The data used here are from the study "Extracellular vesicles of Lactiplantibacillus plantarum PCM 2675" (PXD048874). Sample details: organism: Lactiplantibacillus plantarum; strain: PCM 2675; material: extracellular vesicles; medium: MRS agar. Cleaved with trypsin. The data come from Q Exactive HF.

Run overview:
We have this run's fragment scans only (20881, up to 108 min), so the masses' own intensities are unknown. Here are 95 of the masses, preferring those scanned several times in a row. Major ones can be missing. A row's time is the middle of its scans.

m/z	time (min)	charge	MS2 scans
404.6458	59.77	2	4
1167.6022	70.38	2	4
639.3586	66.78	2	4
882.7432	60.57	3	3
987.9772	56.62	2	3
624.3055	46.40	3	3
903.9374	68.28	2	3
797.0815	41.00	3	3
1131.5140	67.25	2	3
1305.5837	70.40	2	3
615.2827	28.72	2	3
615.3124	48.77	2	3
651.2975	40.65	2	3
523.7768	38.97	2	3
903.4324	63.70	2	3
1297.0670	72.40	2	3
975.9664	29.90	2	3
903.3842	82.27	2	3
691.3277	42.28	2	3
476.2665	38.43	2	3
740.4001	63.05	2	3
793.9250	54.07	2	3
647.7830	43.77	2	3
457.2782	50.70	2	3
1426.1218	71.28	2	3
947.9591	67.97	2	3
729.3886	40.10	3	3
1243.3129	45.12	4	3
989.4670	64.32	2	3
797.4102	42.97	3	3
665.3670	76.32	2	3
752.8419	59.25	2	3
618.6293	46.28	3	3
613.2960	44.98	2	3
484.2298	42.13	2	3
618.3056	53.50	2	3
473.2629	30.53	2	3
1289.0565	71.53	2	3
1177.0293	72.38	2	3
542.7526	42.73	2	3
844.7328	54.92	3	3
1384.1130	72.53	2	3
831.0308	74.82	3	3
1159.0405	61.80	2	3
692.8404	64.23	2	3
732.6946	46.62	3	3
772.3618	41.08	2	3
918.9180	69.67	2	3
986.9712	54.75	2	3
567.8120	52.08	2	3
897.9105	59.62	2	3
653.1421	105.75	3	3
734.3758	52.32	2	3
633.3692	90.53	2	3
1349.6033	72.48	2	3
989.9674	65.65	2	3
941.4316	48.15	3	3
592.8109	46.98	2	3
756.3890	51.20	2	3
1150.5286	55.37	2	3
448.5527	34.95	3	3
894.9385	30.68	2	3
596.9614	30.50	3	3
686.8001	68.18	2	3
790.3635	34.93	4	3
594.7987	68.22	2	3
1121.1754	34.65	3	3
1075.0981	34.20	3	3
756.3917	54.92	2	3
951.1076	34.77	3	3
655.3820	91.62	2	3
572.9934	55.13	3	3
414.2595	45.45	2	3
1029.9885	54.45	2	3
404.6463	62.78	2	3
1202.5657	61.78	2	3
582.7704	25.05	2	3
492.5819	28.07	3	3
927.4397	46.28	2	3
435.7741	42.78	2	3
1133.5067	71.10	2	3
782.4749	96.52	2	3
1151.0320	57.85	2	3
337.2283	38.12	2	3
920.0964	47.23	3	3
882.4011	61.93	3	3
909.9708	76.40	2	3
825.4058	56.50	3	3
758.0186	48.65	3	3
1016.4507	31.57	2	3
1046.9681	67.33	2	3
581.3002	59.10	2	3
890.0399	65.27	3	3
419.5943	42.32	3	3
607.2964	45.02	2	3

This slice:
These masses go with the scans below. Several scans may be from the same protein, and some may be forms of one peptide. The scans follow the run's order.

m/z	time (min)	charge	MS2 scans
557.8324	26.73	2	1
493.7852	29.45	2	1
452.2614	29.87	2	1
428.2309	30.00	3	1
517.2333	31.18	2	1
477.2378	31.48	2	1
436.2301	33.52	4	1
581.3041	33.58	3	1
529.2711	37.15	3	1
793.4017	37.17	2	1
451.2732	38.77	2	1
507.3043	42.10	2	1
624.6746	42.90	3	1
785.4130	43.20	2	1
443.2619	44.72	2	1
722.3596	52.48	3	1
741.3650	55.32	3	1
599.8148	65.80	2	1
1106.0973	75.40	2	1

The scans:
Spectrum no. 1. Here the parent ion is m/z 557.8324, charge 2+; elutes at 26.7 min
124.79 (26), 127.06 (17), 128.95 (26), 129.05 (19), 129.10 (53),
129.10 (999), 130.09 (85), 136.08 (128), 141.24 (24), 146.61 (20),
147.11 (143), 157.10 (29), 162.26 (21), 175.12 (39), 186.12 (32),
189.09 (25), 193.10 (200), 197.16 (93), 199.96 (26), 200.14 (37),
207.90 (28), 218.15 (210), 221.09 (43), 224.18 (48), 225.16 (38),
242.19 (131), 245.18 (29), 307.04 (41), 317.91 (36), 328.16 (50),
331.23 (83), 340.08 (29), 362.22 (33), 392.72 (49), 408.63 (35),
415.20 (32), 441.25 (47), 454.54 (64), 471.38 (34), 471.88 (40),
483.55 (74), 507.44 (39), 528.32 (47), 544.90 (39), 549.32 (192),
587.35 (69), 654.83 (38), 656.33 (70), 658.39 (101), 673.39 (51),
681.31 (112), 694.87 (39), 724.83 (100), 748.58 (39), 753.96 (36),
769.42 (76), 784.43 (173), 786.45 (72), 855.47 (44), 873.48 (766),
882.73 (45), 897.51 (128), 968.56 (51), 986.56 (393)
Sequence: KLSQAQQIAK
P(correct): 99%
From: Transglycosylase (JH395_02630, A0A0G9FAH1, Lactiplantibacillus plantarum)
Fragment annotation: y1-H2O (129.10), y1-NH3 (130.09), y1 (147.11), y2-H2O (200.14), y2 (218.15), b2-H2O (224.18), b2-NH3 (225.16), b2 (242.19), int QAQ (328.16), y3 (331.23), b7++ (392.72), int SQAQ (415.20), int AQQI (441.25), b5 (528.32), precursor-NH3++ (549.32), y5 (587.35), y6 (658.39), y7-NH3 (769.42), b7 (784.43), y7 (786.45), y8-H2O (855.47), y8 (873.48), b8 (897.51), b9 (968.56), y9 (986.56)

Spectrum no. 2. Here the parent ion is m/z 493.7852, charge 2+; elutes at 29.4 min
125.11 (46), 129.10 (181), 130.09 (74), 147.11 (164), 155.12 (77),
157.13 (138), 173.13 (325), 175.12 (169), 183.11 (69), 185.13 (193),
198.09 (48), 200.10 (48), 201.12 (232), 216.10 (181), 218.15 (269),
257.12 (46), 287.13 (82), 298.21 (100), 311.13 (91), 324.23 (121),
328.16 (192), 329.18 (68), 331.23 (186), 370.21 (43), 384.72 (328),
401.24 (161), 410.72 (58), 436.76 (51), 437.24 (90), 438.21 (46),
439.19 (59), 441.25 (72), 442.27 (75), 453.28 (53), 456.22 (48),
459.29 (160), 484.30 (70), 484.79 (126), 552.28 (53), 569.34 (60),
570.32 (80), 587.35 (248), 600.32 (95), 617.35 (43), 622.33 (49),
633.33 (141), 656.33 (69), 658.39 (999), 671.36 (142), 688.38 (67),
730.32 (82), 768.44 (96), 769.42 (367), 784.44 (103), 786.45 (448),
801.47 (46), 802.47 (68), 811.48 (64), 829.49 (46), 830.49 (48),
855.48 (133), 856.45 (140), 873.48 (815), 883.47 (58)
Against scan 1, the neutral mass is about 128.09 Da lighter. Recurring here: that scan's y1, y2, y3, y5, y6, y7 and y8. Shifted by that mass: scan 1's b7 to 656.33 (b6 here), b8 to 769.42 (b7 here).
Sequence: LSQAQQIAK
P(correct): 99%
From: Transglycosylase (JH395_02630, A0A0G9FAH1, Lactiplantibacillus plantarum)
Fragment annotation: y1-H2O (129.10), y1-NH3 (130.09), y1 (147.11), int IA-CO (157.13), a2 (173.13), b2-H2O (183.11), int IA (185.13), int SQ-H2O (198.09), int QA (200.10), b2 (201.12), int SQ (216.10), y2 (218.15), int QQ (257.12), int SQA (287.13), int QAQ (328.16), b3 (329.18), y3 (331.23), int QQI (370.21), y8++ (437.24), int AQQI (441.25), y4-NH3 (442.27), int QAQQ (456.22), y4 (459.29), y5-NH3 (570.32), y5 (587.35), b6 (656.33), y6 (658.39), b7 (769.42), y7 (786.45), y8-H2O (855.48), y8-NH3 (856.45), y8 (873.48)

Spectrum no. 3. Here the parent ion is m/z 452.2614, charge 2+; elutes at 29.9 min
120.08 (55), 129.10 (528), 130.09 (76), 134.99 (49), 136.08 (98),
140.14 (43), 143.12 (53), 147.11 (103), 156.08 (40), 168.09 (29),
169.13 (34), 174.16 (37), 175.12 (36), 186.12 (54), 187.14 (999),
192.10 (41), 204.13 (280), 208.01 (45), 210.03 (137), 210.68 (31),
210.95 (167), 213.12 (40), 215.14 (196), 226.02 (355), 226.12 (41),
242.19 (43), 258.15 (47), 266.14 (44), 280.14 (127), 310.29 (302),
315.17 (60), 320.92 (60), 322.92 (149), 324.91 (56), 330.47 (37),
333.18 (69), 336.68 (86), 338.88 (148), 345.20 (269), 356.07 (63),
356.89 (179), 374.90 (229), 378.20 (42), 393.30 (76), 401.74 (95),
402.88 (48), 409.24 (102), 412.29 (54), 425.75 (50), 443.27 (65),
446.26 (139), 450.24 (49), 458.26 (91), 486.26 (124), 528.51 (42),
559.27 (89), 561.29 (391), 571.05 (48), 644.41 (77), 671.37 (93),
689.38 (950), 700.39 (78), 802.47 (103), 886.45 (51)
Sequence: TLKDLEGK
P(correct): 99%
From: Chaperone protein DnaK (dnaK, Q88VM0, Lactiplantibacillus plantarum)
Fragment annotation: y1-H2O (129.10), y1-NH3 (130.09), y1 (147.11), y2-H2O (186.12), a2 (187.14), y2 (204.13), b2 (215.14), int LK (242.19), y3-H2O (315.17), y3 (333.18), y6-NH3++ (336.68), y6++ (345.20), y7++ (401.74), y4 (446.26), b4 (458.26), int KDLE (486.26), y5 (561.29), y6-H2O (671.37), y6 (689.38), b6 (700.39), y7 (802.47)

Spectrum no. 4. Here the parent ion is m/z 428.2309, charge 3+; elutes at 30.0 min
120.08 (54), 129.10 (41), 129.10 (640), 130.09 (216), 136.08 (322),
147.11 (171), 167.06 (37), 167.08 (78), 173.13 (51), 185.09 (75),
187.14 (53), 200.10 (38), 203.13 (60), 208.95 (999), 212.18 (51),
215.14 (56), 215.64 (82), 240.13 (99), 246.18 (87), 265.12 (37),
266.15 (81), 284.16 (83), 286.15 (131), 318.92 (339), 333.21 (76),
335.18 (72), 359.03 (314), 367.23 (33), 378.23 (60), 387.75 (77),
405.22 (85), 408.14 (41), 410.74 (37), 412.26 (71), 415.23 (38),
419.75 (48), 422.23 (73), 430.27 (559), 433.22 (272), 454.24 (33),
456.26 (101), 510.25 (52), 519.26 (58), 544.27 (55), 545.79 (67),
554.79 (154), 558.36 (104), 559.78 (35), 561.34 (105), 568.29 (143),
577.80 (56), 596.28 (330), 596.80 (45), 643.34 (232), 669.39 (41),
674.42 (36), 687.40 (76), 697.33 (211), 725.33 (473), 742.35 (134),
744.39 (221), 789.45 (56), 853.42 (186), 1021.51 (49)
Sequence: REFYEKPSVK
P(correct): 99%
From: Small ribosomal subunit protein bS21 (rpsU, Q88VR5, Lactiplantibacillus plantarum)
Fragment annotation: immonium F (120.08), y1-H2O (129.10), y1-NH3 (130.09), immonium Y (136.08), y1 (147.11), int PS-H2O (167.08), int PS (185.09), y4++ (215.64), y2 (246.18), y7+++ (284.16), b2 (286.15), y3 (333.21), a3 (405.22), y4-H2O (412.26), precursor-H2O+++ (422.23), y4 (430.27), b3 (433.22), b8-H2O++ (510.25), b8++ (519.26), y9-H2O++ (554.79), y5 (558.36), b9-H2O++ (559.78), a4 (568.29), b4 (596.28), y6-H2O (669.39), y6 (687.40), a5 (697.33), b5 (725.33), b6 (853.42)

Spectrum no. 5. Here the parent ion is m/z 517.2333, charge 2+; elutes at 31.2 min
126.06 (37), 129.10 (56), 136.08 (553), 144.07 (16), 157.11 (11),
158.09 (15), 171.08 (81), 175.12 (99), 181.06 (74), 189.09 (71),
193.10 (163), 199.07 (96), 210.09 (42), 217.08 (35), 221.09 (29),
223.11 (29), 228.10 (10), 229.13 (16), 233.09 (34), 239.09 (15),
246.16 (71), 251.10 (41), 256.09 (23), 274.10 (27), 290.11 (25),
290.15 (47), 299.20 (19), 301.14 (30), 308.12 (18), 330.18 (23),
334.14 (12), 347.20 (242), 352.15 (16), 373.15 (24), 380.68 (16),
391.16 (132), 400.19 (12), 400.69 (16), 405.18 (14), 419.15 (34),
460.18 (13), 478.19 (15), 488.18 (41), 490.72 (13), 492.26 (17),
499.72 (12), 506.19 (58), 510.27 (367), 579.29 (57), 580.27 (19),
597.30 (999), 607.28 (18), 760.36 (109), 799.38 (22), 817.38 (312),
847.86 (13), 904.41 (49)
Sequence: ESGYSYTAR
P(correct): 99%
From: Transglycosylase (JH395_02630, A0A0G9FAH1, Lactiplantibacillus plantarum)
Fragment annotation: immonium Y (136.08), y1-H2O (157.11), y1-NH3 (158.09), y1 (175.12), a2 (189.09), int GY-CO (193.10), b2-H2O (199.07), b2 (217.08), int GY (221.09), int YS-CO (223.11), y2-NH3 (229.13), int YS-H2O (233.09), y2 (246.16), int YS (251.10), b3-H2O (256.09), b3 (274.10), int SGY-H2O (290.11), y5-H2O++ (290.15), int SGY (308.12), y3-NH3 (330.18), int SYT-H2O (334.14), y3 (347.20), int SYT (352.15), y6++ (380.68), y7-H2O++ (400.19), b4-H2O (419.15), y4-H2O (492.26), b5-H2O (506.19), y4 (510.27), y5-H2O (579.29), y5-NH3 (580.27), y5 (597.30), y6 (760.36), y7-H2O (799.38), y7 (817.38), y8 (904.41)

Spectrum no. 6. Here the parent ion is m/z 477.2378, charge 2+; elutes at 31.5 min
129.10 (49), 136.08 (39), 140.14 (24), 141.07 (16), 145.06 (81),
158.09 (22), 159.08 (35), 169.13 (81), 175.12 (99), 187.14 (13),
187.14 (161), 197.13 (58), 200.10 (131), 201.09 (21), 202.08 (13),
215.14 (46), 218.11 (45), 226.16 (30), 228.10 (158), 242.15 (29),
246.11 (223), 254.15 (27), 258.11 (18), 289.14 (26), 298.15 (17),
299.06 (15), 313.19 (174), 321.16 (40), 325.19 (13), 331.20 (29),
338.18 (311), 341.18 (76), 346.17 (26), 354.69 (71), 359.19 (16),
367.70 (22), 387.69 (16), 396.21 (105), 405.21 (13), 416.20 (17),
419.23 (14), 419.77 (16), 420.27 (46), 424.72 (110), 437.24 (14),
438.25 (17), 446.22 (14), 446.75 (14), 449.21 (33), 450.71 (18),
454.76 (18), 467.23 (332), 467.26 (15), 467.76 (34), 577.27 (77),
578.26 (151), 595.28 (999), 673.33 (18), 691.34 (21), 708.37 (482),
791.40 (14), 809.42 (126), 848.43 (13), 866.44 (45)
Sequence: SGTLQEYR
P(correct): 99%
From: Small ribosomal subunit protein bS21 (rpsU, Q88VR5, Lactiplantibacillus plantarum)
Fragment annotation: immonium Y (136.08), int GT-H2O (141.07), b2 (145.06), y1-NH3 (158.09), int GT (159.08), y1 (175.12), int TL-CO (187.14), int TL-H2O (197.13), int TL (215.14), a3 (218.11), b3-H2O (228.10), int LQ (242.15), b3 (246.11), int QE (258.11), y4-H2O++ (289.14), y4++ (298.15), y2-NH3 (321.16), a4 (331.20), y2 (338.18), b4-H2O (341.18), y5-NH3++ (346.17), y5++ (354.69), b4 (359.19), y6-H2O++ (396.21), y6++ (405.21), y7-H2O++ (424.72), y3-H2O (449.21), y3 (467.23), y4-H2O (577.27), y4-NH3 (578.26), y4 (595.28), y5-NH3 (691.34), y5 (708.37), y6-H2O (791.40), y6 (809.42), y7-H2O (848.43), y7 (866.44)

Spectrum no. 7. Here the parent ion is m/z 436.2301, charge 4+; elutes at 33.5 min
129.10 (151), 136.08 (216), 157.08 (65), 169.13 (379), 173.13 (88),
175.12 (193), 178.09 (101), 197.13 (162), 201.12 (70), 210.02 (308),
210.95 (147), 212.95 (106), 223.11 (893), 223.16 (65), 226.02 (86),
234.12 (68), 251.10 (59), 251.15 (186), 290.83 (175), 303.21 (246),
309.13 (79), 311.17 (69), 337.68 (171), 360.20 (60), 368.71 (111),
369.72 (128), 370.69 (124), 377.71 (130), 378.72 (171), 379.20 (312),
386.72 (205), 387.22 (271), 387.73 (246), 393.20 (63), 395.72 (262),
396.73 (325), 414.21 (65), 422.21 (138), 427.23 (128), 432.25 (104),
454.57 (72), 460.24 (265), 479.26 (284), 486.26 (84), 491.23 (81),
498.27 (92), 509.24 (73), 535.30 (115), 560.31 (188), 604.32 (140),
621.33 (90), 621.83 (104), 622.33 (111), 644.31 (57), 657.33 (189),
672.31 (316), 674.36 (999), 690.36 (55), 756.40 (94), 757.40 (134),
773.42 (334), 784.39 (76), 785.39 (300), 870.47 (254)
Sequence: SYLHGNLSPVNQEKR
P(correct): 99%
From: Transglycosylase (JH395_02630, A0A0G9FAH1, Lactiplantibacillus plantarum)
Fragment annotation: immonium Y (136.08), int PV-CO (169.13), int LS-CO (173.13), y1 (175.12), int PV (197.13), int LS (201.12), a2 (223.11), int LH-CO (223.16), b2 (251.10), int LH (251.15), y7+++ (290.83), y2 (303.21), int HGN (309.13), int PVN (311.17), y5++ (337.68), y6++ (387.22), b7++ (393.20), int LHGN (422.21), y7-NH3++ (427.23), y3 (432.25), y12+++ (460.24), y8++ (479.26), y4 (560.31), y11++ (621.33), y11++ isotope (621.83), y11++ 2nd isotope (622.33), a6 (644.31), y5-NH3 (657.33), b6 (672.31), y5 (674.36), y6-NH3 (756.40), a7 (757.40), y6 (773.42), b14++ (784.39), b7 (785.39), y7 (870.47)

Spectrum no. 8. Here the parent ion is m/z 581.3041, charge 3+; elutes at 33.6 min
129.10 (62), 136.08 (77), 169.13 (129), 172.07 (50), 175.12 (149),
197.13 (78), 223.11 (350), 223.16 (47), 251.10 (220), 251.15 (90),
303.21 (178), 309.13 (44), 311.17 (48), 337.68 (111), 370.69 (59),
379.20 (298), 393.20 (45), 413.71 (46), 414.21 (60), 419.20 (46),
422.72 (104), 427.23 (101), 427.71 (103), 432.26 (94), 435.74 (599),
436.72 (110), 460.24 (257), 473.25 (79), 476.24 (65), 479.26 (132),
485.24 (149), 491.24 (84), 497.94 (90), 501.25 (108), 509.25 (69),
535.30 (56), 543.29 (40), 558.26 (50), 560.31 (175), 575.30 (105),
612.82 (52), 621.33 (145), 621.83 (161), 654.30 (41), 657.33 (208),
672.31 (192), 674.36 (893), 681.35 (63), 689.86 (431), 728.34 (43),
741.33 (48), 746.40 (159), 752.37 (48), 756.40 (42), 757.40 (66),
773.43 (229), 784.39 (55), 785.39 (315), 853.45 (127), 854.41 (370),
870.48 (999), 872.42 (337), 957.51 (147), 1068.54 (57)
Same neutral mass as scan 7, in a different charge state and at about the same time. The peaks in common include that scan's y4, y5, y5++, y6, y7, y8++, y11++ and y12+++.
Sequence: SYLHGNLSPVNQEKR
P(correct): 99%
From: Transglycosylase (JH395_02630, A0A0G9FAH1, Lactiplantibacillus plantarum)
Fragment annotation: immonium Y (136.08), int PV-CO (169.13), int GN (172.07), y1 (175.12), int PV (197.13), a2 (223.11), int LH-CO (223.16), b2 (251.10), int LH (251.15), y2 (303.21), int HGN (309.13), int PVN (311.17), y5++ (337.68), b7++ (393.20), y7-NH3++ (427.23), b8-H2O++ (427.71), y3 (432.26), y7++ (435.74), b8++ (436.72), y12+++ (460.24), a4 (473.25), b9-H2O++ (476.24), y8++ (479.26), b9++ (485.24), y13+++ (497.94), b4 (501.25), y4-NH3 (543.29), b5 (558.26), y4 (560.31), precursor-H2O+++ (575.30), y11-NH3++ (612.82), y11++ (621.33), y11++ isotope (621.83), b6-H2O (654.30), y5-NH3 (657.33), b6 (672.31), y5 (674.36), y12-NH3++ (681.35), y12++ (689.86), y13++ (746.40), y6-NH3 (756.40), a7 (757.40), y6 (773.43), b14++ (784.39), b7 (785.39), y7-NH3 (853.45), b8-H2O (854.41), y7 (870.48), b8 (872.42), y8 (957.51), b10 (1068.54)

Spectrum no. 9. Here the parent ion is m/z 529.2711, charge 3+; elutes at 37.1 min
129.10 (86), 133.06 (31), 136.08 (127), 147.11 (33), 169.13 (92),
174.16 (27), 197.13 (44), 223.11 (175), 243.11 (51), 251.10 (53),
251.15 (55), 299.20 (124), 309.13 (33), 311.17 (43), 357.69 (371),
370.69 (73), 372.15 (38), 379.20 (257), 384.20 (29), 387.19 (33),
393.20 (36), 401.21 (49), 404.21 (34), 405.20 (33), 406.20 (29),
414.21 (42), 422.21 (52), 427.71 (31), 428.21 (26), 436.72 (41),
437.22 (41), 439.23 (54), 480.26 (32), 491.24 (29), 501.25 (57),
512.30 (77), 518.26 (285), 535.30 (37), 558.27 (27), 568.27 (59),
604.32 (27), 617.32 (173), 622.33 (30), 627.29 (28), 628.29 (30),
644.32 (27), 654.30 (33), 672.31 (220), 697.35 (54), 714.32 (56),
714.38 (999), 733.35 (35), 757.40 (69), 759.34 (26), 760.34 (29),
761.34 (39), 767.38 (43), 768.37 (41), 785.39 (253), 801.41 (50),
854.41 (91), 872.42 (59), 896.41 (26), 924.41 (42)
Compared with scan 8, the neutral mass is about 156.10 Da lighter. Shared peaks include that scan's b2, b4, b5, b6, b7, b7++, b8 and b8++. Shifted by that mass: that scan's y2 to 147.11 (y1 here), y4 to 404.21 (y3 here), y5 to 518.26 (y4 here), y6 to 617.32 (y5 here), y7 to 714.38 (y6 here).
Sequence: SYLHGNLSPVNQEK
P(correct): 99%
From: Transglycosylase (JH395_02630, A0A0G9FAH1, Lactiplantibacillus plantarum)
Fragment annotation: y1-H2O (129.10), immonium Y (136.08), y1 (147.11), int PV-CO (169.13), int PV (197.13), a2 (223.11), int NQ (243.11), b2 (251.10), int LH (251.15), int HGN (309.13), int PVN (311.17), y6++ (357.69), int NQE (372.15), b7-H2O++ (384.20), y3-NH3 (387.19), b7++ (393.20), y7++ (401.21), y3 (404.21), int LHGN (422.21), b8-H2O++ (427.71), b8-NH3++ (428.21), b8++ (436.72), b8++ isotope (437.22), int PVNQ (439.23), b4 (501.25), y4 (518.26), b5 (558.27), int PVNQE (568.27), y5 (617.32), a6 (644.32), b6-H2O (654.30), b6 (672.31), y6-NH3 (697.35), y6 (714.38), a7 (757.40), b7-H2O (767.38), b7 (785.39), y7 (801.41), b8-H2O (854.41), b8 (872.42)

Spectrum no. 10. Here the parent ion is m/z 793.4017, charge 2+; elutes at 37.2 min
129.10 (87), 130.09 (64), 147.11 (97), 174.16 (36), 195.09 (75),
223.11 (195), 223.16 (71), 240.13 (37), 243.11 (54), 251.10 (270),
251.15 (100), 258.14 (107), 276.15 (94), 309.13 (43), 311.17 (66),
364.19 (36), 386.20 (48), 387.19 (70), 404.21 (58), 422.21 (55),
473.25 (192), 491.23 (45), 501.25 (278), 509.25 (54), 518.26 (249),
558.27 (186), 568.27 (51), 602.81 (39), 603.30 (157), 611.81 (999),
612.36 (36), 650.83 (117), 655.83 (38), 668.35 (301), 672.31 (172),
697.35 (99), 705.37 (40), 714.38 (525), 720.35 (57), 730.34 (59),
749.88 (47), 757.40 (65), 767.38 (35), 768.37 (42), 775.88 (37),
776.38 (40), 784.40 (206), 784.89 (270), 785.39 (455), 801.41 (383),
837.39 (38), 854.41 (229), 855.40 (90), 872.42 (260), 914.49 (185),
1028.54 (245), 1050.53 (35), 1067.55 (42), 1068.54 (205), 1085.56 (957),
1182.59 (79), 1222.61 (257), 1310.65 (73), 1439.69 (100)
The same neutral mass as scan 9, at another charge and at about the same time. The peaks in common include scan 9's b6, b7, b8, y1, y3, y4, y6 and y7.
Sequence: SYLHGNLSPVNQEK
P(correct): 99%
From: Transglycosylase (JH395_02630, A0A0G9FAH1, Lactiplantibacillus plantarum)
Fragment annotation: y1-H2O (129.10), y1-NH3 (130.09), y1 (147.11), int HG (195.09), a2 (223.11), int LH-CO (223.16), int NQ (243.11), b2 (251.10), int LH (251.15), y2-H2O (258.14), y2 (276.15), int HGN (309.13), int PVN (311.17), b3 (364.19), y3-H2O (386.20), y3-NH3 (387.19), y3 (404.21), int LHGN (422.21), a4 (473.25), b4 (501.25), y4 (518.26), b5 (558.27), int PVNQE (568.27), y11-H2O++ (602.81), y11-NH3++ (603.30), y11++ (611.81), b12++ (655.83), y12++ (668.35), b6 (672.31), y6-NH3 (697.35), y6 (714.38), b13++ (720.35), y13++ (749.88), a7 (757.40), b7-H2O (767.38), b7-NH3 (768.37), precursor-H2O++ (784.40), precursor-NH3++ (784.89), b7 (785.39), y7 (801.41), b8-H2O (854.41), b8-NH3 (855.40), b8 (872.42), y8 (914.49), y9 (1028.54), b10-H2O (1050.53), y10-H2O (1067.55), b10 (1068.54), y10 (1085.56), b11 (1182.59), y11 (1222.61), b12 (1310.65), b13 (1439.69)

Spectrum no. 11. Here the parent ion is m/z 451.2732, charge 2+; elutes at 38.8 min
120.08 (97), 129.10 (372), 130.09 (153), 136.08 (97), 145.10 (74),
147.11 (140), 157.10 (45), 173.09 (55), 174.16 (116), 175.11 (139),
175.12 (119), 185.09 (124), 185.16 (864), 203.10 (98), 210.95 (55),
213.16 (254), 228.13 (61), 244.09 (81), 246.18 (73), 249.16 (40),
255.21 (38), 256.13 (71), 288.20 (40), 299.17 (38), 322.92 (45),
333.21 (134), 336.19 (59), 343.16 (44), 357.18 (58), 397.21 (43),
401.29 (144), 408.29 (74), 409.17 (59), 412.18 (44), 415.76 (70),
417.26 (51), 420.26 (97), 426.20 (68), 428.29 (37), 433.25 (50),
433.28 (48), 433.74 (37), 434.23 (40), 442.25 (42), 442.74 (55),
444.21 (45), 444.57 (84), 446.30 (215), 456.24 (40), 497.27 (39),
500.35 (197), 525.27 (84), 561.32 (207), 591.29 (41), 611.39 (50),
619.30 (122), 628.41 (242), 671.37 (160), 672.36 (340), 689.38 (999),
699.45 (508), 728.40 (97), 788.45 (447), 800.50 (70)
Sequence: IVQDLSVK
P(correct): 99%
From: Chaperone protein DnaK (dnaK, Q88VM0, Lactiplantibacillus plantarum)
Fragment annotation: y1-H2O (129.10), y1-NH3 (130.09), y1 (147.11), a2 (185.16), b2 (213.16), int VQ (228.13), int QD (244.09), y2 (246.18), y3 (333.21), y6-H2O++ (336.19), int VQD (343.16), int QDL (357.18), y4-H2O (428.29), int QDLS (444.21), y4 (446.30), b4 (456.24), y5 (561.32), y6-H2O (671.37), y6-NH3 (672.36), y6 (689.38), y7 (788.45)

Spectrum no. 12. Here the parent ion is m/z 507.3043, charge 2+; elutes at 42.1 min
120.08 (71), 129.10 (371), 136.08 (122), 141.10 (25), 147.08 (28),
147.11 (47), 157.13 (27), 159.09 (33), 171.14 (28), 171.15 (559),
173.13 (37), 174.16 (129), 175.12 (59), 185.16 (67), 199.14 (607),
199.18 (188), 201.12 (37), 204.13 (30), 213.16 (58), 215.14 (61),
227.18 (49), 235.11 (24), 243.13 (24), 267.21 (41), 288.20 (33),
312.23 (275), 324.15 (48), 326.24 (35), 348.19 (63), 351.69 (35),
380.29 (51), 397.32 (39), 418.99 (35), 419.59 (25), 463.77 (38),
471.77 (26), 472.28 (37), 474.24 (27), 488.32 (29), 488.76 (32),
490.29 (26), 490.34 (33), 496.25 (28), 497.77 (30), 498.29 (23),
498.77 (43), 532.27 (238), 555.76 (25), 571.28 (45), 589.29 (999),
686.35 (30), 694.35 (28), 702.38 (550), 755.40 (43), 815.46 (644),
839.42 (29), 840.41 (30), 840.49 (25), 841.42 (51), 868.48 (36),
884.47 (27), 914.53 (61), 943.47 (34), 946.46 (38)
Sequence: VVLIGPSGSGK
P(correct): 95%
From: Glutamate transport ATP-binding protein (Lp19_2278, A0A0G9FA32, Lactiplantibacillus plantarum)
Fragment annotation: y1-H2O (129.10), y1 (147.11), a2 (171.15), int VL-CO (185.16), b2 (199.14), int LI-CO (199.18), y2 (204.13), int VL (213.16), int LI (227.18), b3 (312.23), int VLI (326.24), y4 (348.19), y8++ (351.69), y6 (532.27), y7-H2O (571.28), y7 (589.29), y8 (702.38), y9 (815.46), y10 (914.53)

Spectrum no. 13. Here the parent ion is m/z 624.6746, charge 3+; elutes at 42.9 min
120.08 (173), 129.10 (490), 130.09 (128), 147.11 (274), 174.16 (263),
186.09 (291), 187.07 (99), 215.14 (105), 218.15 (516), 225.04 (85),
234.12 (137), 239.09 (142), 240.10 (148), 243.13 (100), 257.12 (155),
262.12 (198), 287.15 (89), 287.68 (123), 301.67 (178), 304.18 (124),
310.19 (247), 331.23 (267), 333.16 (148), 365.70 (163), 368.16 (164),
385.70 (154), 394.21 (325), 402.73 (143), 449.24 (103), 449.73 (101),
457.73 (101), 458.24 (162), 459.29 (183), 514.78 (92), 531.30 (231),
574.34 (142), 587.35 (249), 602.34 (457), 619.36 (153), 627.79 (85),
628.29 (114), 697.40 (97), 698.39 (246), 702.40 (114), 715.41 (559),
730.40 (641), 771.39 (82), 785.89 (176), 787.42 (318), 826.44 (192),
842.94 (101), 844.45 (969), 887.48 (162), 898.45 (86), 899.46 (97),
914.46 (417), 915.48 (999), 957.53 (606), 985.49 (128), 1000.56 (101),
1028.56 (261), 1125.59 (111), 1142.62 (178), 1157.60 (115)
Sequence: FRINAQGQLEQQQLAK
P(correct): 99%
From: Serine-rich adhesin for platelets (JH395_04250, A0A162F4X2, Lactiplantibacillus plantarum)
Fragment annotation: immonium F (120.08), y1-H2O (129.10), y1-NH3 (130.09), y1 (147.11), int NA (186.09), int LE-CO (215.14), y2 (218.15), int LE (243.13), int QQ (257.12), b2-NH3 (287.15), b5++ (301.67), b2 (304.18), y3 (331.23), b6++ (365.70), b7-NH3++ (385.70), b7++ (394.21), b8-H2O++ (449.24), b8-NH3++ (449.73), b8++ (458.24), y4 (459.29), b9++ (514.78), b4 (531.30), a5 (574.34), y5 (587.35), b5 (602.34), y6-NH3 (698.39), a6 (702.40), y6 (715.41), b6 (730.40), b13++ (771.39), b7 (787.42), y7-H2O (826.44), y7 (844.45), a8 (887.48), b8-NH3 (898.45), b8-NH3 isotope (899.46), b8 (915.48), y8 (957.53), a9 (1000.56), b9 (1028.56), y10-NH3 (1125.59), y10 (1142.62), b10 (1157.60)

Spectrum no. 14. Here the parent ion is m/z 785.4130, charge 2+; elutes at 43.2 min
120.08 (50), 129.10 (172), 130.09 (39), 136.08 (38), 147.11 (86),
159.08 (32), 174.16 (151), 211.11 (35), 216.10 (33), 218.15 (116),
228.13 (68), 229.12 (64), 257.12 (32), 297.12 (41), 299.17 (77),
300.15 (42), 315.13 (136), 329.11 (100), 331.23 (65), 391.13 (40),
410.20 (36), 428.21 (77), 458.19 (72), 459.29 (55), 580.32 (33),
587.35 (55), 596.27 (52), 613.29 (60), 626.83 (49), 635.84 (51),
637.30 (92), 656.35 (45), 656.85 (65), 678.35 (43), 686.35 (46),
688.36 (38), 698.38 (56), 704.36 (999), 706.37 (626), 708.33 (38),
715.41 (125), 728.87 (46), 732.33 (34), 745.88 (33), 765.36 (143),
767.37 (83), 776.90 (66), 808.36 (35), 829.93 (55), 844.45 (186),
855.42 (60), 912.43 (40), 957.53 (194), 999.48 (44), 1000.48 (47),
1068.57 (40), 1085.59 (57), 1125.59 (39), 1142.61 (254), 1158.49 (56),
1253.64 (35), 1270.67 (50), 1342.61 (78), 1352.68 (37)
Against scan 13, this peptide measures about 302.19 Da lighter. Recurring here: scan 13's y2, y3, y4, y5, y6, y7, y8 and y10. Moved by the same mass: scan 13's b4 to 229.12 (b2 here), b5 to 300.15 (b3 here), b6 to 428.21 (b4 here), b8 to 613.29 (b6 here), b10 to 855.42 (b8 here).
Sequence: IN[Deamidated]AQGQLEQQQLAK
P(correct): 95%
From: Serine-rich adhesin for platelets (JH395_04250, A0A162F4X2, Lactiplantibacillus plantarum)
Fragment annotation: y1-H2O (129.10), y1-NH3 (130.09), y1 (147.11), b2-H2O (211.11), y2 (218.15), b2 (229.12), int AQG (257.12), int GQL (299.17), b3 (300.15), int N[Deamidated]AQ (315.13), y3 (331.23), b4-H2O (410.20), b4 (428.21), y4 (459.29), y5 (587.35), b6-NH3 (596.27), b6 (613.29), y11-H2O++ (626.83), y11++ (635.84), y6-NH3 (698.38), y6 (715.41), y13++ (728.87), precursor-NH3++ (776.90), y7 (844.45), b8 (855.42), y8 (957.53), y9-NH3 (1068.57), y9 (1085.59), y10-NH3 (1125.59), y10 (1142.61), y11-NH3 (1253.64), y11 (1270.67), b12 (1352.68)

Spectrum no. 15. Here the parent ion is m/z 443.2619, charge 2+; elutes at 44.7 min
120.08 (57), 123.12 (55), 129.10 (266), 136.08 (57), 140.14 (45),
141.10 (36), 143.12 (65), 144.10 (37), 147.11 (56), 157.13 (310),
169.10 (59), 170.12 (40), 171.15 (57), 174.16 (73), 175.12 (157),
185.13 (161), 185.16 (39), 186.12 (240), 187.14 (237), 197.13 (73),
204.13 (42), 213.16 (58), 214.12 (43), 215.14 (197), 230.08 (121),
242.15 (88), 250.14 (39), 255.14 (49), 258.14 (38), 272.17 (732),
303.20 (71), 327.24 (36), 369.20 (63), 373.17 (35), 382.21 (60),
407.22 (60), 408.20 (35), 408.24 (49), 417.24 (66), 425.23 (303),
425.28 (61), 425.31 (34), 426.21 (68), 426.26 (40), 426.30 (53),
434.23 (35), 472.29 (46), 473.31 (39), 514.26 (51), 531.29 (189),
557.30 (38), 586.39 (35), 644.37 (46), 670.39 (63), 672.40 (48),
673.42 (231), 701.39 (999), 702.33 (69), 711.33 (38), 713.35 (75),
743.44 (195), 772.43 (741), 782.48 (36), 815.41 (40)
Sequence: IAGLNIER
P(correct): 95%
From: Chaperone protein DnaK (dnaK, Q88VM0, Lactiplantibacillus plantarum)
Fragment annotation: a2 (157.13), y1 (175.12), b2 (185.13), b3 (242.15), y3 (417.24), y4-NH3 (514.26), y4 (531.29), y5 (644.37), y6 (701.39), y7 (772.43)

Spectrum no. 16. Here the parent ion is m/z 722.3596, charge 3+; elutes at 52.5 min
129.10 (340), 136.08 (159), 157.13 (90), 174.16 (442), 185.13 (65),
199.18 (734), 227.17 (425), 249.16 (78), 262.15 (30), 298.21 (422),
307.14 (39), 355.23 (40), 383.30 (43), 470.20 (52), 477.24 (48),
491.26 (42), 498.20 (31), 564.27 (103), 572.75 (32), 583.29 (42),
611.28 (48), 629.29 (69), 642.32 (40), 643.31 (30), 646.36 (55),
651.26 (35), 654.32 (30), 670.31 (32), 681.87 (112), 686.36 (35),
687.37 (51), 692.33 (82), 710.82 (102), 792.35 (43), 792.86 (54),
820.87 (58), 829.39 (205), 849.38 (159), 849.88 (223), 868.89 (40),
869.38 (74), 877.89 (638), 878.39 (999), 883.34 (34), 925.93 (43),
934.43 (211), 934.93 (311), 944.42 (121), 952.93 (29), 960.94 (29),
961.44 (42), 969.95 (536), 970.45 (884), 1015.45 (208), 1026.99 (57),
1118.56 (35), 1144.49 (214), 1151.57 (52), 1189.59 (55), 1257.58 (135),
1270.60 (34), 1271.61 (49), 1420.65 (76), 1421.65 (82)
Sequence: IIALGGGYYLEADHQSSQSR
P(correct): 99%
From: Serine-rich adhesin for platelets (JH395_04250, A0A162F4X2, Lactiplantibacillus plantarum)
Fragment annotation: immonium Y (136.08), int IA-CO (157.13), int IA (185.13), a2 (199.18), b2 (227.17), y2 (262.15), b3 (298.21), int IALG (355.23), y4 (477.24), y5 (564.27), y10++ (572.75), y11++ (629.29), y6 (692.33), y12++ (710.82), y13++ (792.35), y13++ isotope (792.86), y14++ (820.87), y7 (829.39), y15++ (849.38), y15++ isotope (849.88), y16-H2O++ (868.89), y16-NH3++ (869.38), y16++ (877.89), y16++ isotope (878.39), y17++ (934.43), y17++ isotope (934.93), y8 (944.42), y18-H2O++ (960.94), y18-NH3++ (961.44), y18++ (969.95), y18++ isotope (970.45), y9 (1015.45), y10 (1144.49), y11 (1257.58), y12 (1420.65), y12 isotope (1421.65)

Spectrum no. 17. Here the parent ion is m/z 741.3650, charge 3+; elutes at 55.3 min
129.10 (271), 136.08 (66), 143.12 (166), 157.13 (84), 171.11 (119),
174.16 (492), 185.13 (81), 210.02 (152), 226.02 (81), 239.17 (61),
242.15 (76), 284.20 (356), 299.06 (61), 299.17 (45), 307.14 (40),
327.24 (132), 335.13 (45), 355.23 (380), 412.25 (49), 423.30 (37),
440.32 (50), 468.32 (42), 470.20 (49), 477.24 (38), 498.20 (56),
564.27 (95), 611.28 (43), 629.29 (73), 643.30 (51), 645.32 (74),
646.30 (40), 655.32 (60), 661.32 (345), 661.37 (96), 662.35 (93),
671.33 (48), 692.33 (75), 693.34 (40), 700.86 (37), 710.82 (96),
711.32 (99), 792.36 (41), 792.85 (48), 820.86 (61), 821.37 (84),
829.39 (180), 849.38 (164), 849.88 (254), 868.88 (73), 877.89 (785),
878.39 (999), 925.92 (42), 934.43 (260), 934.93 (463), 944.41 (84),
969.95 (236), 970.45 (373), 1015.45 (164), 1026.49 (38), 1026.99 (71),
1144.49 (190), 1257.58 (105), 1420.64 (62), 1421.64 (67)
Against scan 16, this peptide measures about 57.02 Da heavier. The peaks in common include that scan's y12, y12++, y13++, y14++, y15++, y16++, y17++ and y18++. Shifted by that mass: scan 16's b2 to 284.20 (b3 here), b3 to 355.23 (b4 here).
Sequence: GIIALGGGYYLEADHQSSQSR
P(correct): 99%
From: Serine-rich adhesin for platelets (JH395_04250, A0A162F4X2, Lactiplantibacillus plantarum)
Fragment annotation: immonium Y (136.08), a2 (143.12), int IA-CO (157.13), b2 (171.11), int IA (185.13), int ALG (242.15), b3 (284.20), int ALGG (299.17), a4 (327.24), int GGGY (335.13), b4 (355.23), a5 (440.32), b5 (468.32), y4 (477.24), y5 (564.27), y11++ (629.29), y6 (692.33), y12++ (710.82), y12++ isotope (711.32), y13++ (792.36), y13++ isotope (792.85), y14++ (820.86), y14++ isotope (821.37), y7 (829.39), y15++ (849.38), y15++ isotope (849.88), y16-H2O++ (868.88), y16++ (877.89), y16++ isotope (878.39), y17-NH3++ (925.92), y17++ (934.43), y17++ isotope (934.93), y8 (944.41), y18++ (969.95), y18++ isotope (970.45), y9 (1015.45), y19++ (1026.49), y19++ isotope (1026.99), y10 (1144.49), y11 (1257.58), y12 (1420.64), y12 isotope (1421.64)

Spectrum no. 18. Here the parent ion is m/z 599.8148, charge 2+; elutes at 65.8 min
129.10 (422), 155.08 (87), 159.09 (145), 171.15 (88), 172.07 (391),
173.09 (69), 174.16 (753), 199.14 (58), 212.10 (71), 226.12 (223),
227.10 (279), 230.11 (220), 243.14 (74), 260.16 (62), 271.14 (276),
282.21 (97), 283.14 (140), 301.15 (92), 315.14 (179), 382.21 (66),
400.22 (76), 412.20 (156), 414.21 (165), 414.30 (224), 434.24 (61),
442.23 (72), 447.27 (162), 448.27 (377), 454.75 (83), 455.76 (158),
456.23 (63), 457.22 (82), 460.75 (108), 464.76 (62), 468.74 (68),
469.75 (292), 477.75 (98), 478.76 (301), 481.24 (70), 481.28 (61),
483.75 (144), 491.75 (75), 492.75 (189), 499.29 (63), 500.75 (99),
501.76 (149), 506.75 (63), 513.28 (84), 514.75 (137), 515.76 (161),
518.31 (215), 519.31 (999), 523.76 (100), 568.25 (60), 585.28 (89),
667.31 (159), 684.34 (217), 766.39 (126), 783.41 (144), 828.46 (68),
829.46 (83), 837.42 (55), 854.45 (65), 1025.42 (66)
Sequence: GNVWQVVATQP
P(correct): 99%
From: Serine-rich adhesin for platelets (JH395_04250, A0A162F4X2, Lactiplantibacillus plantarum)
Fragment annotation: immonium W (159.09), b2 (172.07), y2-H2O (226.12), y2-NH3 (227.10), a3 (243.14), b3 (271.14), int ATQ-H2O (283.14), int ATQ (301.15), int VATQ (400.22), int VWQ (414.21), b4 (457.22), int VWQV (513.28), b5-NH3 (568.25), b5 (585.28), b6-NH3 (667.31), b6 (684.34), b7-NH3 (766.39), b7 (783.41), b8-NH3 (837.42), b8 (854.45)

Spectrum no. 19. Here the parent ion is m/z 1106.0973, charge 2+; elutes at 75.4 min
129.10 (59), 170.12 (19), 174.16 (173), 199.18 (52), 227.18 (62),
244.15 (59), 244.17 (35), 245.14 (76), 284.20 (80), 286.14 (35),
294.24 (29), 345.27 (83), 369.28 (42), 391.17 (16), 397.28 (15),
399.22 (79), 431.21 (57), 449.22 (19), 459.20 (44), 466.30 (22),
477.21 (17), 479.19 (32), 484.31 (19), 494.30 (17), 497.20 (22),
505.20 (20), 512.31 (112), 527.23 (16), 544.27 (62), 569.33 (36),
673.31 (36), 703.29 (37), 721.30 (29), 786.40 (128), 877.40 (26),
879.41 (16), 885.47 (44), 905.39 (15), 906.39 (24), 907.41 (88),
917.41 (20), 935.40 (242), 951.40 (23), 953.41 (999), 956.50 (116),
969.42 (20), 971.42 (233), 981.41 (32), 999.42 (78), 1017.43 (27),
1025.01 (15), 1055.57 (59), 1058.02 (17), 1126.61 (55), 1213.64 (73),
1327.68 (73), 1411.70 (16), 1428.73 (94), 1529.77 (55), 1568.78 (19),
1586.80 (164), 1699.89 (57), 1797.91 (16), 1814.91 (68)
Sequence: IIGIDLGTTNSAVAVLEGNEPK
P(correct): 99%
From: Chaperone protein DnaK (dnaK, Q88VM0, Lactiplantibacillus plantarum)
Fragment annotation: y1-H2O (129.10), a2 (199.18), b2 (227.18), y2 (244.17), b3 (284.20), int GID (286.14), a4 (369.28), b4 (397.28), int IGID (399.22), a5 (484.31), b5-H2O (494.30), b5 (512.31), y5 (544.27), y6 (673.31), y7 (786.40), y8 (885.47), y9 (956.50), y10 (1055.57), y11 (1126.61), y12 (1213.64), y13 (1327.68), y14-NH3 (1411.70), y14 (1428.73), y15 (1529.77), y16-H2O (1568.78), y16 (1586.80), y17 (1699.89), y18 (1814.91)

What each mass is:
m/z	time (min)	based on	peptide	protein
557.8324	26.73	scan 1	KLSQAQQIAK	Transglycosylase (A0A0G9FAH1)
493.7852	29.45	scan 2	LSQAQQIAK	Transglycosylase (A0A0G9FAH1)
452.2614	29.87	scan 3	TLKDLEGK	dnaK
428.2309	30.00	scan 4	REFYEKPSVK	rpsU
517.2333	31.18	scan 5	ESGYSYTAR	Transglycosylase (A0A0G9FAH1)
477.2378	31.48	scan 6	SGTLQEYR	rpsU
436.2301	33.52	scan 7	SYLHGNLSPVNQEKR	Transglycosylase (A0A0G9FAH1)
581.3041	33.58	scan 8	SYLHGNLSPVNQEKR	Transglycosylase (A0A0G9FAH1)
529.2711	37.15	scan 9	SYLHGNLSPVNQEK	Transglycosylase (A0A0G9FAH1)
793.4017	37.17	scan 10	SYLHGNLSPVNQEK	Transglycosylase (A0A0G9FAH1)
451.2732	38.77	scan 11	IVQDLSVK	dnaK
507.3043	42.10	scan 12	VVLIGPSGSGK	Glutamate transport ATP-binding protein (A0A0G9FA32)
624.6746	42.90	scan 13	FRINAQGQLEQQQLAK	Serine-rich adhesin for platelets (A0A162F4X2)
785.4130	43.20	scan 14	IN[Deamidated]AQGQLEQQQLAK	Serine-rich adhesin for platelets (A0A162F4X2)
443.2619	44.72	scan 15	IAGLNIER	dnaK
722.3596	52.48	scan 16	IIALGGGYYLEADHQSSQSR	Serine-rich adhesin for platelets (A0A162F4X2)
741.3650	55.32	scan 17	GIIALGGGYYLEADHQSSQSR	Serine-rich adhesin for platelets (A0A162F4X2)
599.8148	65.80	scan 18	GNVWQVVATQP	Serine-rich adhesin for platelets (A0A162F4X2)
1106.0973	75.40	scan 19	IIGIDLGTTNSAVAVLEGNEPK	dnaK

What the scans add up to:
- Scans 1, 2, 5, 7, 8, 9 and 10: 5 peptides of Transglycosylase (JH395_02630, A0A0G9FAH1, Lactiplantibacillus plantarum). These scans cover residues 42-51, 71-79 and 92-106 of its 131 residues.
- Scans 3, 11, 15 and 19: 4 peptides of Chaperone protein DnaK (dnaK, Q88VM0, Lactiplantibacillus plantarum). These scans cover residues 6-27, 137-144, 522-529 and 567-574 of its 622 residues.
- Scans 4 and 6: 2 peptides of Small ribosomal subunit protein bS21 (rpsU, Q88VR5, Lactiplantibacillus plantarum). These scans cover residues 26-33 and 35-44 of its 62 residues.
- Scans 13, 14, 16, 17 and 18: 5 peptides of Serine-rich adhesin for platelets (JH395_04250, A0A162F4X2, Lactiplantibacillus plantarum). These scans cover residues 13-33 and 194-220 of its 220 residues.